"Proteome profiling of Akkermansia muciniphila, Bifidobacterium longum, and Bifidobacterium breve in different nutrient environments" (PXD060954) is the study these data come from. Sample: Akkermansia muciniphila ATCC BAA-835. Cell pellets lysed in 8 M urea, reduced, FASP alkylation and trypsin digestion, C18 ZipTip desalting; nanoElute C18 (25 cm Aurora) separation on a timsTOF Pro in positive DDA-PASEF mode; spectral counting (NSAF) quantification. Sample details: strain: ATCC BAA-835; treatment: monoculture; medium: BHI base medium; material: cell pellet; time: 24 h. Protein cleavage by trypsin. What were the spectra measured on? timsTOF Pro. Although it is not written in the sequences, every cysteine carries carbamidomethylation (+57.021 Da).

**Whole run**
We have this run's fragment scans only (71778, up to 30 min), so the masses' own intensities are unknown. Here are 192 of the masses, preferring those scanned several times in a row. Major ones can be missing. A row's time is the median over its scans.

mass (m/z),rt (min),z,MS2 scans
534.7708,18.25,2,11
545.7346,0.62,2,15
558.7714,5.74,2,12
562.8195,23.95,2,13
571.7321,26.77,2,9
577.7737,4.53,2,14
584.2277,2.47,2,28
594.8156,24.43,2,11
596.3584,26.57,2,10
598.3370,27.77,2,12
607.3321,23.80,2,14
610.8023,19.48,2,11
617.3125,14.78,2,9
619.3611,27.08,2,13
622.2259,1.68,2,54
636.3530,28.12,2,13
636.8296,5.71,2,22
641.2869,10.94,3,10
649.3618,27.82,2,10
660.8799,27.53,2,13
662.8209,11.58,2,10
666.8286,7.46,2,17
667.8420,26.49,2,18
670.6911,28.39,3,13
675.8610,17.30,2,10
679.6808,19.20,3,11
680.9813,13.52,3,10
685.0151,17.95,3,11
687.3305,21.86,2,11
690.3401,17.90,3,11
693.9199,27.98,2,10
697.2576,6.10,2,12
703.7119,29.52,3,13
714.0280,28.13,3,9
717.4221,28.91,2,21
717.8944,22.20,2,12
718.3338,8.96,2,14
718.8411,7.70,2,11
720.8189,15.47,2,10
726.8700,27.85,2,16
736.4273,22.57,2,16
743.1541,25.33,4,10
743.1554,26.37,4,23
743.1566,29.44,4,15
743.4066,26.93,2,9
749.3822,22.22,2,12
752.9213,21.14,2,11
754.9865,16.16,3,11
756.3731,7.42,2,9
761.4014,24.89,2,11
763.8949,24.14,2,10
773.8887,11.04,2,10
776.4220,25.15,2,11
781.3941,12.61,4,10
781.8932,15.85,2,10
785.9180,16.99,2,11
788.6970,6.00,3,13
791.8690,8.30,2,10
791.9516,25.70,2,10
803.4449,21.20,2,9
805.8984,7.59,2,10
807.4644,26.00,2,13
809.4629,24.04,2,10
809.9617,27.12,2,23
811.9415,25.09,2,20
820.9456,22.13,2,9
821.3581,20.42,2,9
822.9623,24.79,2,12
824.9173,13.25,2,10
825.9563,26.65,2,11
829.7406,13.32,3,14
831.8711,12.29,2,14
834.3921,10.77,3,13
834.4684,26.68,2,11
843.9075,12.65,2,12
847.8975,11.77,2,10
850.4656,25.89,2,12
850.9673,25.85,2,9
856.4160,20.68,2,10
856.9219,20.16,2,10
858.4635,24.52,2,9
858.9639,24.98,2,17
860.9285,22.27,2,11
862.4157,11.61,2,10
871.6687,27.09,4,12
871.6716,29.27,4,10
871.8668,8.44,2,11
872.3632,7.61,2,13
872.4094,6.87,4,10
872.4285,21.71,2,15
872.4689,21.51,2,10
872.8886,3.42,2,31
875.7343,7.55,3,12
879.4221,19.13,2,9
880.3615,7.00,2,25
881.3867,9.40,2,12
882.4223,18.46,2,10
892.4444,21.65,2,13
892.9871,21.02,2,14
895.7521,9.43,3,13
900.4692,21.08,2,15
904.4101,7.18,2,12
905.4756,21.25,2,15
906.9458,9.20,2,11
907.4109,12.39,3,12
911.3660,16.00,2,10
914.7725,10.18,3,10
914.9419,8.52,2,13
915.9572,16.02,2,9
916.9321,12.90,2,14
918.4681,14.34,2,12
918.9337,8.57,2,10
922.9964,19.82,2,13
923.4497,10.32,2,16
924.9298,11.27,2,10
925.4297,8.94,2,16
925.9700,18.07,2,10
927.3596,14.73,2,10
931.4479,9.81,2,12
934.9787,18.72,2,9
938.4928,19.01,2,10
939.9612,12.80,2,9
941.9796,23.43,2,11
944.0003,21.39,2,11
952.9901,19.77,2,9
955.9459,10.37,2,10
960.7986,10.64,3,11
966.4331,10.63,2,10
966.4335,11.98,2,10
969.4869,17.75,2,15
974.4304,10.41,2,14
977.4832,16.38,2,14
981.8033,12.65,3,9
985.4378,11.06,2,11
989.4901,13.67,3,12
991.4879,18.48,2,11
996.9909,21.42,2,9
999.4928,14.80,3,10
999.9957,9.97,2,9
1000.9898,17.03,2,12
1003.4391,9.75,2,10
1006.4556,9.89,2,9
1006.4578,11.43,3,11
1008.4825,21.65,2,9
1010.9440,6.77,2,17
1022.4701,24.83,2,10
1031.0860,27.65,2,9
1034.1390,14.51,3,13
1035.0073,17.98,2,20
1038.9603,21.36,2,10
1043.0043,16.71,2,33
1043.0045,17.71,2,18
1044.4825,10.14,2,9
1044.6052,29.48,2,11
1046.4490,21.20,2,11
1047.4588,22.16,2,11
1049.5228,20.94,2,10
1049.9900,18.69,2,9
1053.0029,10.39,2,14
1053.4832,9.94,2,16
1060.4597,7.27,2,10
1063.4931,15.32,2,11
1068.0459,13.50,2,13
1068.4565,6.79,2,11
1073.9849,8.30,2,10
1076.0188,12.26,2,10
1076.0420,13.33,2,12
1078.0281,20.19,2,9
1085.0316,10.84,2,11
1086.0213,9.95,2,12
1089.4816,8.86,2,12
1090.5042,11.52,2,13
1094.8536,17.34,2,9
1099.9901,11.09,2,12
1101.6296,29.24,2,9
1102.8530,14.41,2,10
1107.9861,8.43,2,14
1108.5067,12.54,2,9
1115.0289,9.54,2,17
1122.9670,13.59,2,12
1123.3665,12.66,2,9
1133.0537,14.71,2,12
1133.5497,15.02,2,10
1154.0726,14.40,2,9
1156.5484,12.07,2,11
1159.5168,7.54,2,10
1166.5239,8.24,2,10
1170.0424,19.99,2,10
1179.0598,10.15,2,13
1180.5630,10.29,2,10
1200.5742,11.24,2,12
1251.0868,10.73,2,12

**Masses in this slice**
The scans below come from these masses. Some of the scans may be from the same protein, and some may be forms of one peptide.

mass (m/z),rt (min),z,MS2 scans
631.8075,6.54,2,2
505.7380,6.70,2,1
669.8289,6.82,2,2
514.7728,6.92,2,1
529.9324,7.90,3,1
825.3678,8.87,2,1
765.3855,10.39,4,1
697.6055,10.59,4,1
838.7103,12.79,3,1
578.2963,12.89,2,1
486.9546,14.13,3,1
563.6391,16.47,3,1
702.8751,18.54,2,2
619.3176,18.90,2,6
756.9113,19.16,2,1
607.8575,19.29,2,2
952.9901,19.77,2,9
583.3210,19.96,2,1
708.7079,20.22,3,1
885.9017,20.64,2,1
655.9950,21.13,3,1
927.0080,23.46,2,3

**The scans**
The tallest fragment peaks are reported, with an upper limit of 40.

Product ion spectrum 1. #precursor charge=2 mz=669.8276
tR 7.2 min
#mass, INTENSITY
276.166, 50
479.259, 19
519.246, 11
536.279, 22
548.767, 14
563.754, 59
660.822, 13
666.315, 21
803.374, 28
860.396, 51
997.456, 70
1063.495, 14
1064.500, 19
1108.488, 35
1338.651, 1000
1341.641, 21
Explained peaks:
276.166 → y2+ +TR
519.246 → y4+ +QD
666.315 → y5+ +F
803.374 → y6+ +H
860.396 → y7+ +G
997.456 → y8+ +H
563.754 → y9++ +E
479.259 → b4+
536.279 → b5+ +G
1063.495 → b9+
1108.488 → y9-H2O+
660.822 → parent-H2O++
1338.651 → parent+
ID: LVEHGHFQDTR [secure, 99%]
Protein: Ferric uptake regulator, Fur family (Amuc_0486, B2UNV4)

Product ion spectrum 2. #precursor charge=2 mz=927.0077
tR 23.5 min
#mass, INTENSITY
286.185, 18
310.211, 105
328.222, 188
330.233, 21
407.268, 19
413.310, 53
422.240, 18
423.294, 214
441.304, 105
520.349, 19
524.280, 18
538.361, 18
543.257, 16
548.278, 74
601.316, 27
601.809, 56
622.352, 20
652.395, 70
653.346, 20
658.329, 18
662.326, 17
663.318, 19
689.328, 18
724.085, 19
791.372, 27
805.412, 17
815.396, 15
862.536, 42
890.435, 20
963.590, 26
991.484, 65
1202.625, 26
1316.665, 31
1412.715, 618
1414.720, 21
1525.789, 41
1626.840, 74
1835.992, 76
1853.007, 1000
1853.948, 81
Explained peaks:
548.278 → y4+
662.326 → y5+ +N
791.372 → y6+ +E
890.435 → y7+ +V
991.484 → y8+ +T
601.316 → y10++ +PI
658.329 → y11++ +N
1412.715 → y12+ +P
1525.789 → y13+ +I
1626.840 → y14+ +T
328.222 → b3+ +LLT
441.304 → b4+ +I
538.361 → b5+ +P
652.395 → b6+ +N
862.536 → b8+ +PI
963.590 → b9+ +T
805.412 → y14-NH3++
310.211 → b3-H2O+
423.294 → b4-H2O+
520.349 → b5-H2O+
413.310 → a4+
1853.007 → parent+
422.240 → IPNP internal
622.352 → PNPITV internal
ID: LLTIPNPITVENPEFR [secure, 99%]
Protein: Glycosyl transferase group 1 (Amuc_2090, B2UPM1)

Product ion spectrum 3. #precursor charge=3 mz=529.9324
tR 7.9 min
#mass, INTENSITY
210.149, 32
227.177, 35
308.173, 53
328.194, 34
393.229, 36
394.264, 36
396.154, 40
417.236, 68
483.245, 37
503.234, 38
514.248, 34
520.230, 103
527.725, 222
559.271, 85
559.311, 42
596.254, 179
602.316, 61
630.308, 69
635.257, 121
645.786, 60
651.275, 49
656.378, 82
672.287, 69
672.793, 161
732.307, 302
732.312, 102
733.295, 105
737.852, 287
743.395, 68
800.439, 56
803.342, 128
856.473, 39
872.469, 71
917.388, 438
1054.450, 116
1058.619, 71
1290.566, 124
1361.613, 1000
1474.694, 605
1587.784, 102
Explained peaks:
520.230 → y4+
635.257 → y5+ +D
732.307 → y6+ +P
803.342 → y7+ +A
917.388 → y8+ +N
1054.450 → y9+ +H
527.725 → y9++
596.254 → y10++ +H
1290.566 → y11+ +V
645.786 → y11++
1361.613 → y12+ +A
1474.694 → y13+ +L
737.852 → y13++
227.177 → b2+ +LL
393.229 → b7++
856.473 → b8+ +A
672.793 → y12-NH3++
1587.784 → parent+
308.173 → AVH internal
ID: LLAVHHNAPDCNAR [secure, 99%]
Protein: Glycosyl transferase group 1 (Amuc_2090, B2UPM1)

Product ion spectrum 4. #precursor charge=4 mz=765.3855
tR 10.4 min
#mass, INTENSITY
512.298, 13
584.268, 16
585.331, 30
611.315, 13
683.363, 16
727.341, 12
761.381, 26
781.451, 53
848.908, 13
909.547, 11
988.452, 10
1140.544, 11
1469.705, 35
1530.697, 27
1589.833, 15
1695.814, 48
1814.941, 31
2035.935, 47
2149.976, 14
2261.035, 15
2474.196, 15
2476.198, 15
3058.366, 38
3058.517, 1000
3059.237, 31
Explained peaks:
585.331 → y6+
781.451 → y8+ +PV
909.547 → y9+ +K
512.298 → y10++ +N
1589.833 → y15+
1814.941 → y17+ +PQ
611.315 → b5+
1469.705 → b13+
2035.935 → b18+
2149.976 → b19+ +N
2474.196 → b22+ +KPV
2261.035 → b20-NH3+
3058.517 → parent+
ID: DRLPETSGMEKPQPQPEDNKPVPAAAQK [probable, 90%]
Protein: von Willebrand factor type A (Amuc_1777, B2UMN9)

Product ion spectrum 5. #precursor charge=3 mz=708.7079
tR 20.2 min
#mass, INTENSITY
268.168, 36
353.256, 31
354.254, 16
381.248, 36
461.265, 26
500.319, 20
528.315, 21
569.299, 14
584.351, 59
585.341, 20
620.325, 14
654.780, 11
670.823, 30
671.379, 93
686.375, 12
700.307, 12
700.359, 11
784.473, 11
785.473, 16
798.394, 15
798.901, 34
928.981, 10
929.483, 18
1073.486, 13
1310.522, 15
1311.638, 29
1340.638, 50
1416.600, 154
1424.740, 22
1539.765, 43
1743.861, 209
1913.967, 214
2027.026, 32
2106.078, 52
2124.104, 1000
Explained peaks: nothing assigned
ID: none found

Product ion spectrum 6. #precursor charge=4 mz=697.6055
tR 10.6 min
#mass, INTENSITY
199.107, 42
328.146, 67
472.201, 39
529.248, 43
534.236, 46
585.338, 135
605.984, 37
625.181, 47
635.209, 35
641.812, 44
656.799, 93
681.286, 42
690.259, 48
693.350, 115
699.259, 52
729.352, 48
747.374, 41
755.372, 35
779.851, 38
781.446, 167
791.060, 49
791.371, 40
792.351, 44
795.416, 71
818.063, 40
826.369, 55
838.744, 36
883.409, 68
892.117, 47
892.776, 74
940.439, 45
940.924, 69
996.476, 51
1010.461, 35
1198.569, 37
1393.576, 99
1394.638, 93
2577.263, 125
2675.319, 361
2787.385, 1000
Relative to scan 4, the neutral mass is about 271.12 Da lighter. Shared peaks include scan 4's y6+ and y8+. Moved by the same mass: scan 4's b13+ to 1198.569 (b11+ here).
Explained peaks:
585.338 → y6+
781.446 → y8+ +PV
795.416 → y15++
2577.263 → y24+
892.117 → y25+++ +P
1198.569 → b11+
791.060 → b22+++
693.350 → parent-NH3++++
2787.385 → parent+
472.201 → PETSG internal
681.286 → PQPEDN internal
ID: LPETSGMEKPQPQPEDNKPVPAAAQK [uncertain, 60%]
Protein: von Willebrand factor type A (Amuc_1777, B2UMN9), if the peptide is right

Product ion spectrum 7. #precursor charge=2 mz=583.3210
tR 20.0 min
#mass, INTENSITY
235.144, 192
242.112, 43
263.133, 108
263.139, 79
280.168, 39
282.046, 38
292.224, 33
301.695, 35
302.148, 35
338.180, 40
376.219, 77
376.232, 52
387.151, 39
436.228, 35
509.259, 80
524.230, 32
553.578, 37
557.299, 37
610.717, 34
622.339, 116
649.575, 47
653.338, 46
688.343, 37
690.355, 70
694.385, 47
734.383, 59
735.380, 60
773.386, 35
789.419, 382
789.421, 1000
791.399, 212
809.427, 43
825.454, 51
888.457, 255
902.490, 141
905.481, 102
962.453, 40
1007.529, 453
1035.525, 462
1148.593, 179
Explained peaks: nothing assigned
ID: none found

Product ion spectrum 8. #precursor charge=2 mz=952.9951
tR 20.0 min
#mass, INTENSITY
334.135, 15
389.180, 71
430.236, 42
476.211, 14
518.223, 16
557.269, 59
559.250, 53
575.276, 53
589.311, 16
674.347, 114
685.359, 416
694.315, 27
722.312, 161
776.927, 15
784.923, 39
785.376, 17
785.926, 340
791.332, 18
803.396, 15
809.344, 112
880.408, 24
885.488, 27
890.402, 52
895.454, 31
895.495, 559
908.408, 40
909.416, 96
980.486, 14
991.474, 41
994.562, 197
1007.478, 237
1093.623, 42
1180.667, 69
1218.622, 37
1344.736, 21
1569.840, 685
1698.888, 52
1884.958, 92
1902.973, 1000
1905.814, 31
Explained peaks: nothing assigned
ID: unidentified
Seems to contain ions of: GFEPQYSVVPIPGTSPAR, charge 2, m/z 951.49; its peaks: b5+ 559.250, y7+ 685.359, b6+ 722.312, b7+ 809.344, y9+ 895.495, y10+ 994.562, b9+ 1007.478, y12+ 1180.667

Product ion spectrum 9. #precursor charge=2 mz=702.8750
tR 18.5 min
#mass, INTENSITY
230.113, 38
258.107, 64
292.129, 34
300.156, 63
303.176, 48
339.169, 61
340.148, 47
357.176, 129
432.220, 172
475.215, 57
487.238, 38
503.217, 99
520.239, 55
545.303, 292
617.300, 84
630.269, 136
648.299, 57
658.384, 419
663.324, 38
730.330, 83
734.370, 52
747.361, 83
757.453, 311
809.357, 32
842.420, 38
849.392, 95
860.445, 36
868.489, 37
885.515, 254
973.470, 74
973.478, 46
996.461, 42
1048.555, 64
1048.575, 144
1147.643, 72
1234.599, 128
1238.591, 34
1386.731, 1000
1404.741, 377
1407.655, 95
Explained peaks:
303.176 → y2+ +QR
432.220 → y3+ +E
545.303 → y4+ +L
658.384 → y5+ +L
757.453 → y6+ +V
885.515 → y7+ +Q
1048.575 → y8+ +Y
1147.643 → y9+ +V
258.107 → b2+ +QE
357.176 → b3+ +V
520.239 → b4+ +Y
648.299 → b5+ +Q
747.361 → b6+ +V
860.445 → b7+ +L
868.489 → y7-NH3+
339.169 → b3-H2O+
340.148 → b3-NH3+
503.217 → b4-NH3+
730.330 → b6-NH3+
230.113 → a2+
1404.741 → parent+
292.129 → YQ internal
ID: QEVYQVLLEQR [secure, 99%]
Protein: Ferric uptake regulator, Fur family (Amuc_0486, B2UNV4)

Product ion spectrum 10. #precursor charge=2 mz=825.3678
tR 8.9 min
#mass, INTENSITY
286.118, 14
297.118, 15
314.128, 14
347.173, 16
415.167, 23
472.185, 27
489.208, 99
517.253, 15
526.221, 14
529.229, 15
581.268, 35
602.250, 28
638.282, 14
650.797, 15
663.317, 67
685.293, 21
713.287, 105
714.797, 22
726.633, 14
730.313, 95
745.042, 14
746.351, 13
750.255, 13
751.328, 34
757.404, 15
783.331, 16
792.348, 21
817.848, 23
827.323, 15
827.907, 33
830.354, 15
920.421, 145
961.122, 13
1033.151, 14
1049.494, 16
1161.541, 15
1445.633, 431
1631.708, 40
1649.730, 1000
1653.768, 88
Explained peaks: nothing assigned
ID: unidentified

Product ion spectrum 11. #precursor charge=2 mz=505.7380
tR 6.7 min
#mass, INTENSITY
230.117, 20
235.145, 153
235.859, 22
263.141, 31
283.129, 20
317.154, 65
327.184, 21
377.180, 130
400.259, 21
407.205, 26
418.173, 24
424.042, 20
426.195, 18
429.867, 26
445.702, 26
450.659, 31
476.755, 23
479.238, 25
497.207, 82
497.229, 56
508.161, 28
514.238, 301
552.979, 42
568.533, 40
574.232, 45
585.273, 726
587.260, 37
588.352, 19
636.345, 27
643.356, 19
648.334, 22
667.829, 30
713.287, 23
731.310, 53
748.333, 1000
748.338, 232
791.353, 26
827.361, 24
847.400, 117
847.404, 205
Explained peaks:
377.180 → y3+ +SDR
514.238 → y4+ +H
585.273 → y5+ +A
748.338 → y6+ +Y
847.404 → y7+ +V
263.141 → b2+ +YV
426.195 → b3+ +Y
497.207 → y4-NH3+
731.310 → y6-NH3+
235.145 → a2+
497.229 → parent-NH3++
ID: YVYAHSDR [secure, 99%]
Protein: Glycosyl transferase group 1 (Amuc_2090, B2UPM1)

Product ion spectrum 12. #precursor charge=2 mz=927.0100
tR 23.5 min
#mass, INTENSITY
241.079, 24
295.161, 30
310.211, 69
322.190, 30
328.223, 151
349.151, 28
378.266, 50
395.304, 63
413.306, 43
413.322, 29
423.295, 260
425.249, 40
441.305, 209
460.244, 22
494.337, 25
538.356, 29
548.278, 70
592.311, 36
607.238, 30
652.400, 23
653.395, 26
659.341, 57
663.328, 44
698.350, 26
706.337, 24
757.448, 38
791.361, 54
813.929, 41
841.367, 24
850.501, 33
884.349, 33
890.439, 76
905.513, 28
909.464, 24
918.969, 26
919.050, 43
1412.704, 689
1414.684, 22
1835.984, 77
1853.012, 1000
Same precursor as scan 2 and at about the same time. Recurring here: that scan's b3+, b4+, b5+, b6+, y4+, y6+, y7+ and y12+.
Explained peaks:
322.190 → y2+ +FR
548.278 → y4+ +PE
791.361 → y6+ +EN
890.439 → y7+ +V
1412.704 → y12+
813.929 → y14++ +TI
328.223 → b3+ +LLT
441.305 → b4+ +I
538.356 → b5+ +P
652.400 → b6+ +N
592.311 → y10-H2O++
698.350 → y12-NH3++
310.211 → b3-H2O+
423.295 → b4-H2O+
1853.012 → parent+
ID: LLTIPNPITVENPEFR [secure, 99%]
Protein: Glycosyl transferase group 1 (Amuc_2090, B2UPM1)

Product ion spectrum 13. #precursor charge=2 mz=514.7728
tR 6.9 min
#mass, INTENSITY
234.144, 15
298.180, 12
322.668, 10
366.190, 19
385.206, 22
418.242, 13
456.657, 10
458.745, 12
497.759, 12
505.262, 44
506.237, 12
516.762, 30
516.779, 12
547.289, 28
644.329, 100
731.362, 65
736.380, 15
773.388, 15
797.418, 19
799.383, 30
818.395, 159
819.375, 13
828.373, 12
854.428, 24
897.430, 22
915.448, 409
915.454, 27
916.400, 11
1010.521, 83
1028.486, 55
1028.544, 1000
Explained peaks:
418.242 → y3+ +KDR
547.289 → y4+ +E
644.329 → y5+ +P
322.668 → y5++
731.362 → y6+ +S
366.190 → y6++
818.395 → y7+ +S
915.454 → y8+ +P
298.180 → b3+ +LPS
385.206 → b4+ +S
854.428 → b8+
897.430 → y8-H2O+
1028.544 → parent+
ID: LPSSPEKDR [secure, 99%]
Protein: von Willebrand factor type A (Amuc_1777, B2UMN9)

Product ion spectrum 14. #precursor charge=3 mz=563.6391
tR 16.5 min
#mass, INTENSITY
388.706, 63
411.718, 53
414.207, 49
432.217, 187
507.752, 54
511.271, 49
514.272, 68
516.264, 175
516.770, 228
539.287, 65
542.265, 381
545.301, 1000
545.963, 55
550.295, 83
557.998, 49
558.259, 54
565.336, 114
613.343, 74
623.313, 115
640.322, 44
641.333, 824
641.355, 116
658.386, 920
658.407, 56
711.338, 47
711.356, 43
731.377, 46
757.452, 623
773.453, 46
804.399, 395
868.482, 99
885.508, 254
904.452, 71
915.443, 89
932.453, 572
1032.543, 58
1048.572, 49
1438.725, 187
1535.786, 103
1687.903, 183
Against scan 9, the neutral mass is about 284.16 Da heavier. Shared peaks include that scan's y3+, y4+, y5+, y6+, y7+ and y8+. Moved by the same mass: scan 9's b2+ to 542.265 (b4+ here), b3+ to 641.333 (b5+ here), b4+ to 804.399 (b6+ here), b5+ to 932.453 (b7+ here).
Explained peaks:
432.217 → y3+ +EQR
545.301 → y4+ +L
658.386 → y5+ +L
757.452 → y6+ +V
885.508 → y7+ +Q
1048.572 → y8+ +Y
542.265 → b4+
641.333 → b5+ +V
804.399 → b6+ +Y
932.453 → b7+ +Q
516.264 → b8++ +V
414.207 → y3-H2O+
641.355 → y5-NH3+
868.482 → y7-NH3+
507.752 → b8-NH3++
514.272 → a4+
613.343 → a5+
904.452 → a7+
ID: QRQEVYQVLLEQR [secure, 99%]
Protein: Ferric uptake regulator, Fur family (Amuc_0486, B2UNV4)

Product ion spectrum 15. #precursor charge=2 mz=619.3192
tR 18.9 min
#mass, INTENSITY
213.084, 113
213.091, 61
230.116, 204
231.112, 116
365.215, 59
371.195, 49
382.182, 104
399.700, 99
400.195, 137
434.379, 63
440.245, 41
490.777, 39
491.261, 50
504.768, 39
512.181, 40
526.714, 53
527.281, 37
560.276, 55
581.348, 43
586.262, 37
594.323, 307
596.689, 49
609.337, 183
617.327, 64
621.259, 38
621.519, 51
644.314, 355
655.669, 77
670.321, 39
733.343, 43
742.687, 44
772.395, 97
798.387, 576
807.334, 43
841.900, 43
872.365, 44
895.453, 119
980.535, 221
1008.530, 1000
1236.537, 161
Explained peaks: nothing assigned
ID: unassigned

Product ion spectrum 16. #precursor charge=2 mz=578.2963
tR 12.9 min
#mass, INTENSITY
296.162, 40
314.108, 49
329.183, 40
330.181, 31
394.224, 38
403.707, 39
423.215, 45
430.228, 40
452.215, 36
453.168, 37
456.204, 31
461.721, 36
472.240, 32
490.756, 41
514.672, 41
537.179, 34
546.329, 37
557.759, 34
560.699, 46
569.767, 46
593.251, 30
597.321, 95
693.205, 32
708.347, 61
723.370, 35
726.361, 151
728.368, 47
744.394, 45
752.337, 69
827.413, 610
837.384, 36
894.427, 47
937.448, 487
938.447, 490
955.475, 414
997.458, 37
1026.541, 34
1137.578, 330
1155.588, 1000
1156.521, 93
Explained peaks:
597.321 → y4+
726.361 → y5+ +E
827.413 → y6+ +T
955.475 → y7+ +Q
329.183 → b3+ +SLQ
430.228 → b4+ +T
394.224 → y3-NH3+
708.347 → y5-H2O+
937.448 → y7-H2O+
938.447 → y7-NH3+
1155.588 → parent+
423.215 → WHV internal
472.240 → LQTE internal
ID: SLQTEWHVR [secure, 99%]
Protein: Permease YjgP/YjgQ family protein (Amuc_1510, B2UL58)

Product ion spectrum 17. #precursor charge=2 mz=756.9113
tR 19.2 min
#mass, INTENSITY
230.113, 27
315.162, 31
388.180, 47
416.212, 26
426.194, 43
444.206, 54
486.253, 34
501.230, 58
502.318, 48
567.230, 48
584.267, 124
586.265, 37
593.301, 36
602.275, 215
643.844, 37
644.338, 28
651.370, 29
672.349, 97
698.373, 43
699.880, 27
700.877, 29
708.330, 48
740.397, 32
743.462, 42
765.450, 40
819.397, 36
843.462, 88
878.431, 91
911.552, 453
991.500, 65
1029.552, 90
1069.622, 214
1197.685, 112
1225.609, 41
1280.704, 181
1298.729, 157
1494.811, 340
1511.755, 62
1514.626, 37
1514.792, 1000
Explained peaks:
502.318 → y4+
743.462 → y6+ +LQ
911.552 → y8+ +PA
1069.622 → y10+ +GT
1197.685 → y11+ +Q
1298.729 → y12+ +T
444.206 → b4+
501.230 → b5+ +G
602.275 → b6+ +T
1280.704 → y12-H2O+
698.373 → y13-H2O++
426.194 → b4-H2O+
584.267 → b6-H2O+
416.212 → a4+
230.113 → TQ internal
388.180 → TQGT internal
ID: VDTQGTPALQELIK [favoured, 75%] / VDTQGTPALQEILK [outside chance, 20%]
Leucine and isoleucine cannot be told apart here.
Protein: Permease YjgP/YjgQ family protein (Amuc_1510, B2UL58)

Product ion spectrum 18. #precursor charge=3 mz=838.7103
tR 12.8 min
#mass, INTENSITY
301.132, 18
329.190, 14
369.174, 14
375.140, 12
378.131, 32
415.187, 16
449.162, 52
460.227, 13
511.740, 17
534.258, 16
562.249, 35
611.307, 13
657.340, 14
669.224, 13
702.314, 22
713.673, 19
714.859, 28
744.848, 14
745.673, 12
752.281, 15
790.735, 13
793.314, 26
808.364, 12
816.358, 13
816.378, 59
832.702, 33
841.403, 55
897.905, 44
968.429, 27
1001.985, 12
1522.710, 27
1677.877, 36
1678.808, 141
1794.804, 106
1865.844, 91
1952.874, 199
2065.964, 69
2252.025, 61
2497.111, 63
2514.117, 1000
Explained peaks:
611.307 → y11++
816.378 → y15++
1794.804 → y16+ +Y
897.905 → y16++
1865.844 → y17+ +A
1952.874 → y18+ +S
2065.964 → y19+ +L
2252.025 → y21+ +DA
378.131 → b3+ +FDD
449.162 → b4+ +A
562.249 → b5+ +L
968.429 → y18-NH3++
702.314 → b7-H2O+
534.258 → a5+
832.702 → parent-H2O+++
2514.117 → parent+
ID: FDDALSAYGSHEGAASNKEEM(+15.99)LR [probable, 90%]
Protein: von Willebrand factor type A (Amuc_1777, B2UMN9)

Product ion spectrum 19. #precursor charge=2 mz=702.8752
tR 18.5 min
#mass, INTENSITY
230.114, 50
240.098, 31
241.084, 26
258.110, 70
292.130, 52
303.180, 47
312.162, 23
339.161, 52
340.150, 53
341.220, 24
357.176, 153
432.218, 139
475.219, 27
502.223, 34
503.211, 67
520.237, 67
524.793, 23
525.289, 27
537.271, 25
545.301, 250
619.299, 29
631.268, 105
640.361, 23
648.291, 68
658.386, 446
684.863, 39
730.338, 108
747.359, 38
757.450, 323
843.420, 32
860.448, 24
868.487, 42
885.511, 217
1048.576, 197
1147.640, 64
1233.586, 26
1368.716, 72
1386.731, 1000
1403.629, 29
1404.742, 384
Same precursor as scan 9 and at about the same time. Recurring here: scan 9's y2+, y3+, y4+, y5+, y6+, y7+, y8+ and y9+.
Explained peaks:
303.180 → y2+ +QR
432.218 → y3+ +E
545.301 → y4+ +L
658.386 → y5+ +L
757.450 → y6+ +V
885.511 → y7+ +Q
1048.576 → y8+ +Y
524.793 → y8++
1147.640 → y9+ +V
258.110 → b2+ +QE
357.176 → b3+ +V
520.237 → b4+ +Y
648.291 → b5+ +Q
747.359 → b6+ +V
860.448 → b7+ +L
868.487 → y7-NH3+
240.098 → b2-H2O+
241.084 → b2-NH3+
339.161 → b3-H2O+
340.150 → b3-NH3+
502.223 → b4-H2O+
503.211 → b4-NH3+
631.268 → b5-NH3+
730.338 → b6-NH3+
843.420 → b7-NH3+
230.114 → a2+
1404.742 → parent+
292.130 → YQ internal
ID: QEVYQVLLEQR [secure, 99%]
Protein: Ferric uptake regulator, Fur family (Amuc_0486, B2UNV4)

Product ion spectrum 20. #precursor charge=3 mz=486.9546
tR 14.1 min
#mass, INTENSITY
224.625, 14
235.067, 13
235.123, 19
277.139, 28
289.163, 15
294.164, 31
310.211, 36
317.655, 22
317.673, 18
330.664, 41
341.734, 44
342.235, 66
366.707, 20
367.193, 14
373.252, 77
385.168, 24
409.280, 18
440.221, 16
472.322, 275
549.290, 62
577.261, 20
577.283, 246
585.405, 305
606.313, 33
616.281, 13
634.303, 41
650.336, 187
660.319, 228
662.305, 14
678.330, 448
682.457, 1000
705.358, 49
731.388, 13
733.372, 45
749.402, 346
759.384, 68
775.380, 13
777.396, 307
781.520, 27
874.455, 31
Explained peaks:
373.252 → y3+ +VVR
472.322 → y4+ +V
585.405 → y5+ +L
682.457 → y6+ +P
341.734 → y6++
781.520 → y7+ +V
294.164 → b2+ +HR
224.625 → b4++ +PG
577.283 → b5+ +E
678.330 → b6+ +T
777.396 → b7+ +V
874.455 → b8+ +P
277.139 → b2-NH3+
660.319 → b6-H2O+
330.664 → b6-H2O++
759.384 → b7-H2O+
549.290 → a5+
650.336 → a6+
749.402 → a7+
310.211 → VPL internal
385.168 → PGET internal
409.280 → VPLV internal
440.221 → RPGE internal
ID: HRPGETVPLVVVR [secure, 99%]
Protein: Peptidase S1 and S6 chymotrypsin/Hap (Amuc_0176, B2ULX6)

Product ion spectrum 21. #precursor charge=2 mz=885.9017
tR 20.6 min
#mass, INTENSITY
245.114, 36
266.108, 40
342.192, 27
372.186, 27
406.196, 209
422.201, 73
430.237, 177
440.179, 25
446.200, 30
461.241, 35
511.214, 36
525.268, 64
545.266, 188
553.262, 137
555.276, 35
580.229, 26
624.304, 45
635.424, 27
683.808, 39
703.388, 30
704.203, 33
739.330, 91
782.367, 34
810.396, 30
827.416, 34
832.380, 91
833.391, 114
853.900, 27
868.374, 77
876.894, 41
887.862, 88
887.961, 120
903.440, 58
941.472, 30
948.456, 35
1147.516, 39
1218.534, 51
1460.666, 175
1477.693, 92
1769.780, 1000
Explained peaks:
430.237 → y4+
545.266 → y5+ +D
832.380 → y7+ +TW
903.440 → y8+ +A
1147.516 → y10+ +DE
1218.534 → y11+ +A
406.196 → b3+ +YEL
553.262 → b4+ +F
624.304 → b5+ +A
739.330 → b6+ +D
868.374 → b7+ +E
1460.666 → y13-H2O+
525.268 → a4+
876.894 → parent-H2O++
461.241 → ELFA internal
ID: YELFADEATWDPASR [secure, 99%]
Protein: Permease YjgP/YjgQ family protein (Amuc_1510, B2UL58)

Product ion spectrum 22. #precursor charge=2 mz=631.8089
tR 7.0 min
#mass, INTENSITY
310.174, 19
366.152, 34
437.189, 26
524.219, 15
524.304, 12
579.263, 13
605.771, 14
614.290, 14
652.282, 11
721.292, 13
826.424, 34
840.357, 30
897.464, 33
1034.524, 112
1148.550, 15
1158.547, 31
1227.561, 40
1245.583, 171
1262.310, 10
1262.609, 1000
Explained peaks:
310.174 → y2+ +YK
524.304 → y4+ +TI
826.424 → y7+ +SQS
897.464 → y8+ +A
1034.524 → y9+ +H
1148.550 → y10+ +N
366.152 → b3+ +NNH
437.189 → b4+ +A
524.219 → b5+ +S
652.282 → b6+ +Q
840.357 → b8+ +ST
721.292 → b7-H2O+
1262.609 → parent+
ID: NNHASQSTIYK [secure, 99%]
Protein: Permease YjgP/YjgQ family protein (Amuc_1510, B2UL58)

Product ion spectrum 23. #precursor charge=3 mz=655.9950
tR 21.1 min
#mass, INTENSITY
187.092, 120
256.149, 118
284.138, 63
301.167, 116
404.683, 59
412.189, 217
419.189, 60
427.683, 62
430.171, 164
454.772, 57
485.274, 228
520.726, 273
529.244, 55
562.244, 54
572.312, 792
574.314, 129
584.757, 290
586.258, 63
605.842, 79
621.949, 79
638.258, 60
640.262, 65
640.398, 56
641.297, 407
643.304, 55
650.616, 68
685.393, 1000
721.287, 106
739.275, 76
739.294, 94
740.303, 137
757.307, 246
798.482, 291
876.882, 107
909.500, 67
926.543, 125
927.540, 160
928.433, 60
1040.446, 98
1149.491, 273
Explained peaks:
485.274 → y4+
572.312 → y5+ +S
685.393 → y6+ +I
798.482 → y7+ +L
926.543 → y8+ +Q
430.171 → b3+ +EHY
757.307 → b6+ +PET
427.683 → b7++ +P
1040.446 → b8+ +W
520.726 → b8++
584.757 → b9++ +Q
641.297 → b10++ +L
909.500 → y8-NH3+
454.772 → y8-H2O++
638.258 → b5-H2O+
739.294 → b6-H2O+
284.138 → PW internal
ID: EHYPETPWQLISPNVR [secure, 99%]
Protein: Permease YjgP/YjgQ family protein (Amuc_1510, B2UL58)

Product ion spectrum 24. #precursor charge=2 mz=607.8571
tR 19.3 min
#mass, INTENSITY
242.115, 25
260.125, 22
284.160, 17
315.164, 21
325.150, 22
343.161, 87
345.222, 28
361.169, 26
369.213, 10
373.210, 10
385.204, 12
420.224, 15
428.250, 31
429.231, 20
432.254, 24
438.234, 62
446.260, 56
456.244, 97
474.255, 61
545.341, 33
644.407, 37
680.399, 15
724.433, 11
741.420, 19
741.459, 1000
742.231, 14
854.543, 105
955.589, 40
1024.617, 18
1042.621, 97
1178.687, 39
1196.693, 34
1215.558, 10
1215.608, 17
Explained peaks:
345.222 → y3+ +GLR
432.254 → y4+ +S
545.341 → y5+ +I
644.407 → y6+ +V
741.459 → y7+ +P
854.543 → y8+ +L
955.589 → y9+ +T
1042.621 → y10+ +S
260.125 → b3+ +TAS
361.169 → b4+ +T
474.255 → b5+ +L
724.433 → y7-NH3+
1024.617 → y10-H2O+
242.115 → b3-H2O+
343.161 → b4-H2O+
456.244 → b5-H2O+
446.260 → a5+
373.210 → ASTL internal
ID: TASTLPVISGLR [secure, 99%]
Protein: Ferric uptake regulator, Fur family (Amuc_0486, B2UNV4)

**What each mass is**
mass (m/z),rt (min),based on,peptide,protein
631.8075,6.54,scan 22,NNHASQSTIYK,Permease YjgP/YjgQ family protein (B2UL58)
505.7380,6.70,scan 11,YVYAHSDR,Glycosyl transferase group 1 (B2UPM1)
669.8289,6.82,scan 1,LVEHGHFQDTR,"Ferric uptake regulator, Fur family (B2UNV4)"
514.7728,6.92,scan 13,LPSSPEKDR,von Willebrand factor type A (B2UMN9)
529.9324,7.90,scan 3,LLAVHHNAPDCNAR,Glycosyl transferase group 1 (B2UPM1)
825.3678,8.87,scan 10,unknown,-
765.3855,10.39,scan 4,DRLPETSGMEKPQPQPEDNKPVPAAAQK,von Willebrand factor type A (B2UMN9)
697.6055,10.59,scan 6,LPETSGMEKPQPQPEDNKPVPAAAQK (uncertain),"von Willebrand factor type A (B2UMN9), if the peptide is right"
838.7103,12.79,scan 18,FDDALSAYGSHEGAASNKEEM(+15.99)LR,von Willebrand factor type A (B2UMN9)
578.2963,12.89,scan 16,SLQTEWHVR,Permease YjgP/YjgQ family protein (B2UL58)
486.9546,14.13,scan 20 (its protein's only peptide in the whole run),HRPGETVPLVVVR,Peptidase S1 and S6 chymotrypsin/Hap (B2ULX6) (rests on one peptide)
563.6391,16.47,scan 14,QRQEVYQVLLEQR,"Ferric uptake regulator, Fur family (B2UNV4)"
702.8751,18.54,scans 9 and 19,QEVYQVLLEQR,"Ferric uptake regulator, Fur family (B2UNV4)"
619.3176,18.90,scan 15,unknown,-
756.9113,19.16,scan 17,VDTQGTPALQELIK (I or L uncertain),Permease YjgP/YjgQ family protein (B2UL58)
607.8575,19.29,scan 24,TASTLPVISGLR,"Ferric uptake regulator, Fur family (B2UNV4)"
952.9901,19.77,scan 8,unknown,-
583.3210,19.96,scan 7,unknown,-
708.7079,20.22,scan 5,unknown,-
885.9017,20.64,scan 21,YELFADEATWDPASR,Permease YjgP/YjgQ family protein (B2UL58)
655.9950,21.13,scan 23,EHYPETPWQLISPNVR,Permease YjgP/YjgQ family protein (B2UL58)
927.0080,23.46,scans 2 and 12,LLTIPNPITVENPEFR,Glycosyl transferase group 1 (B2UPM1)

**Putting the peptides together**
- Scans 1, 9, 14, 19 and 24: 4 peptides of Ferric uptake regulator, Fur family (Amuc_0486, B2UNV4). These scans cover residues 13-24, 28-40 and 93-103 of its 146 residues.
- Scans 2, 3, 11 and 12: 3 peptides of Glycosyl transferase group 1 (Amuc_2090, B2UPM1). These scans cover residues 109-122, 159-166 and 190-205 of its 391 residues.
- Scans 4, 13 and 18: 3 peptides of von Willebrand factor type A (Amuc_1777, B2UMN9). These scans cover residues 499-521 and 680-714 of its 754 residues. Scan 6 may belong here too.
- Scans 16, 17, 21, 22 and 23: 5 peptides of Permease YjgP/YjgQ family protein (Amuc_1510, B2UL58). These scans cover residues 147-157, 196-210, 246-275 and 286-294 of its 396 residues.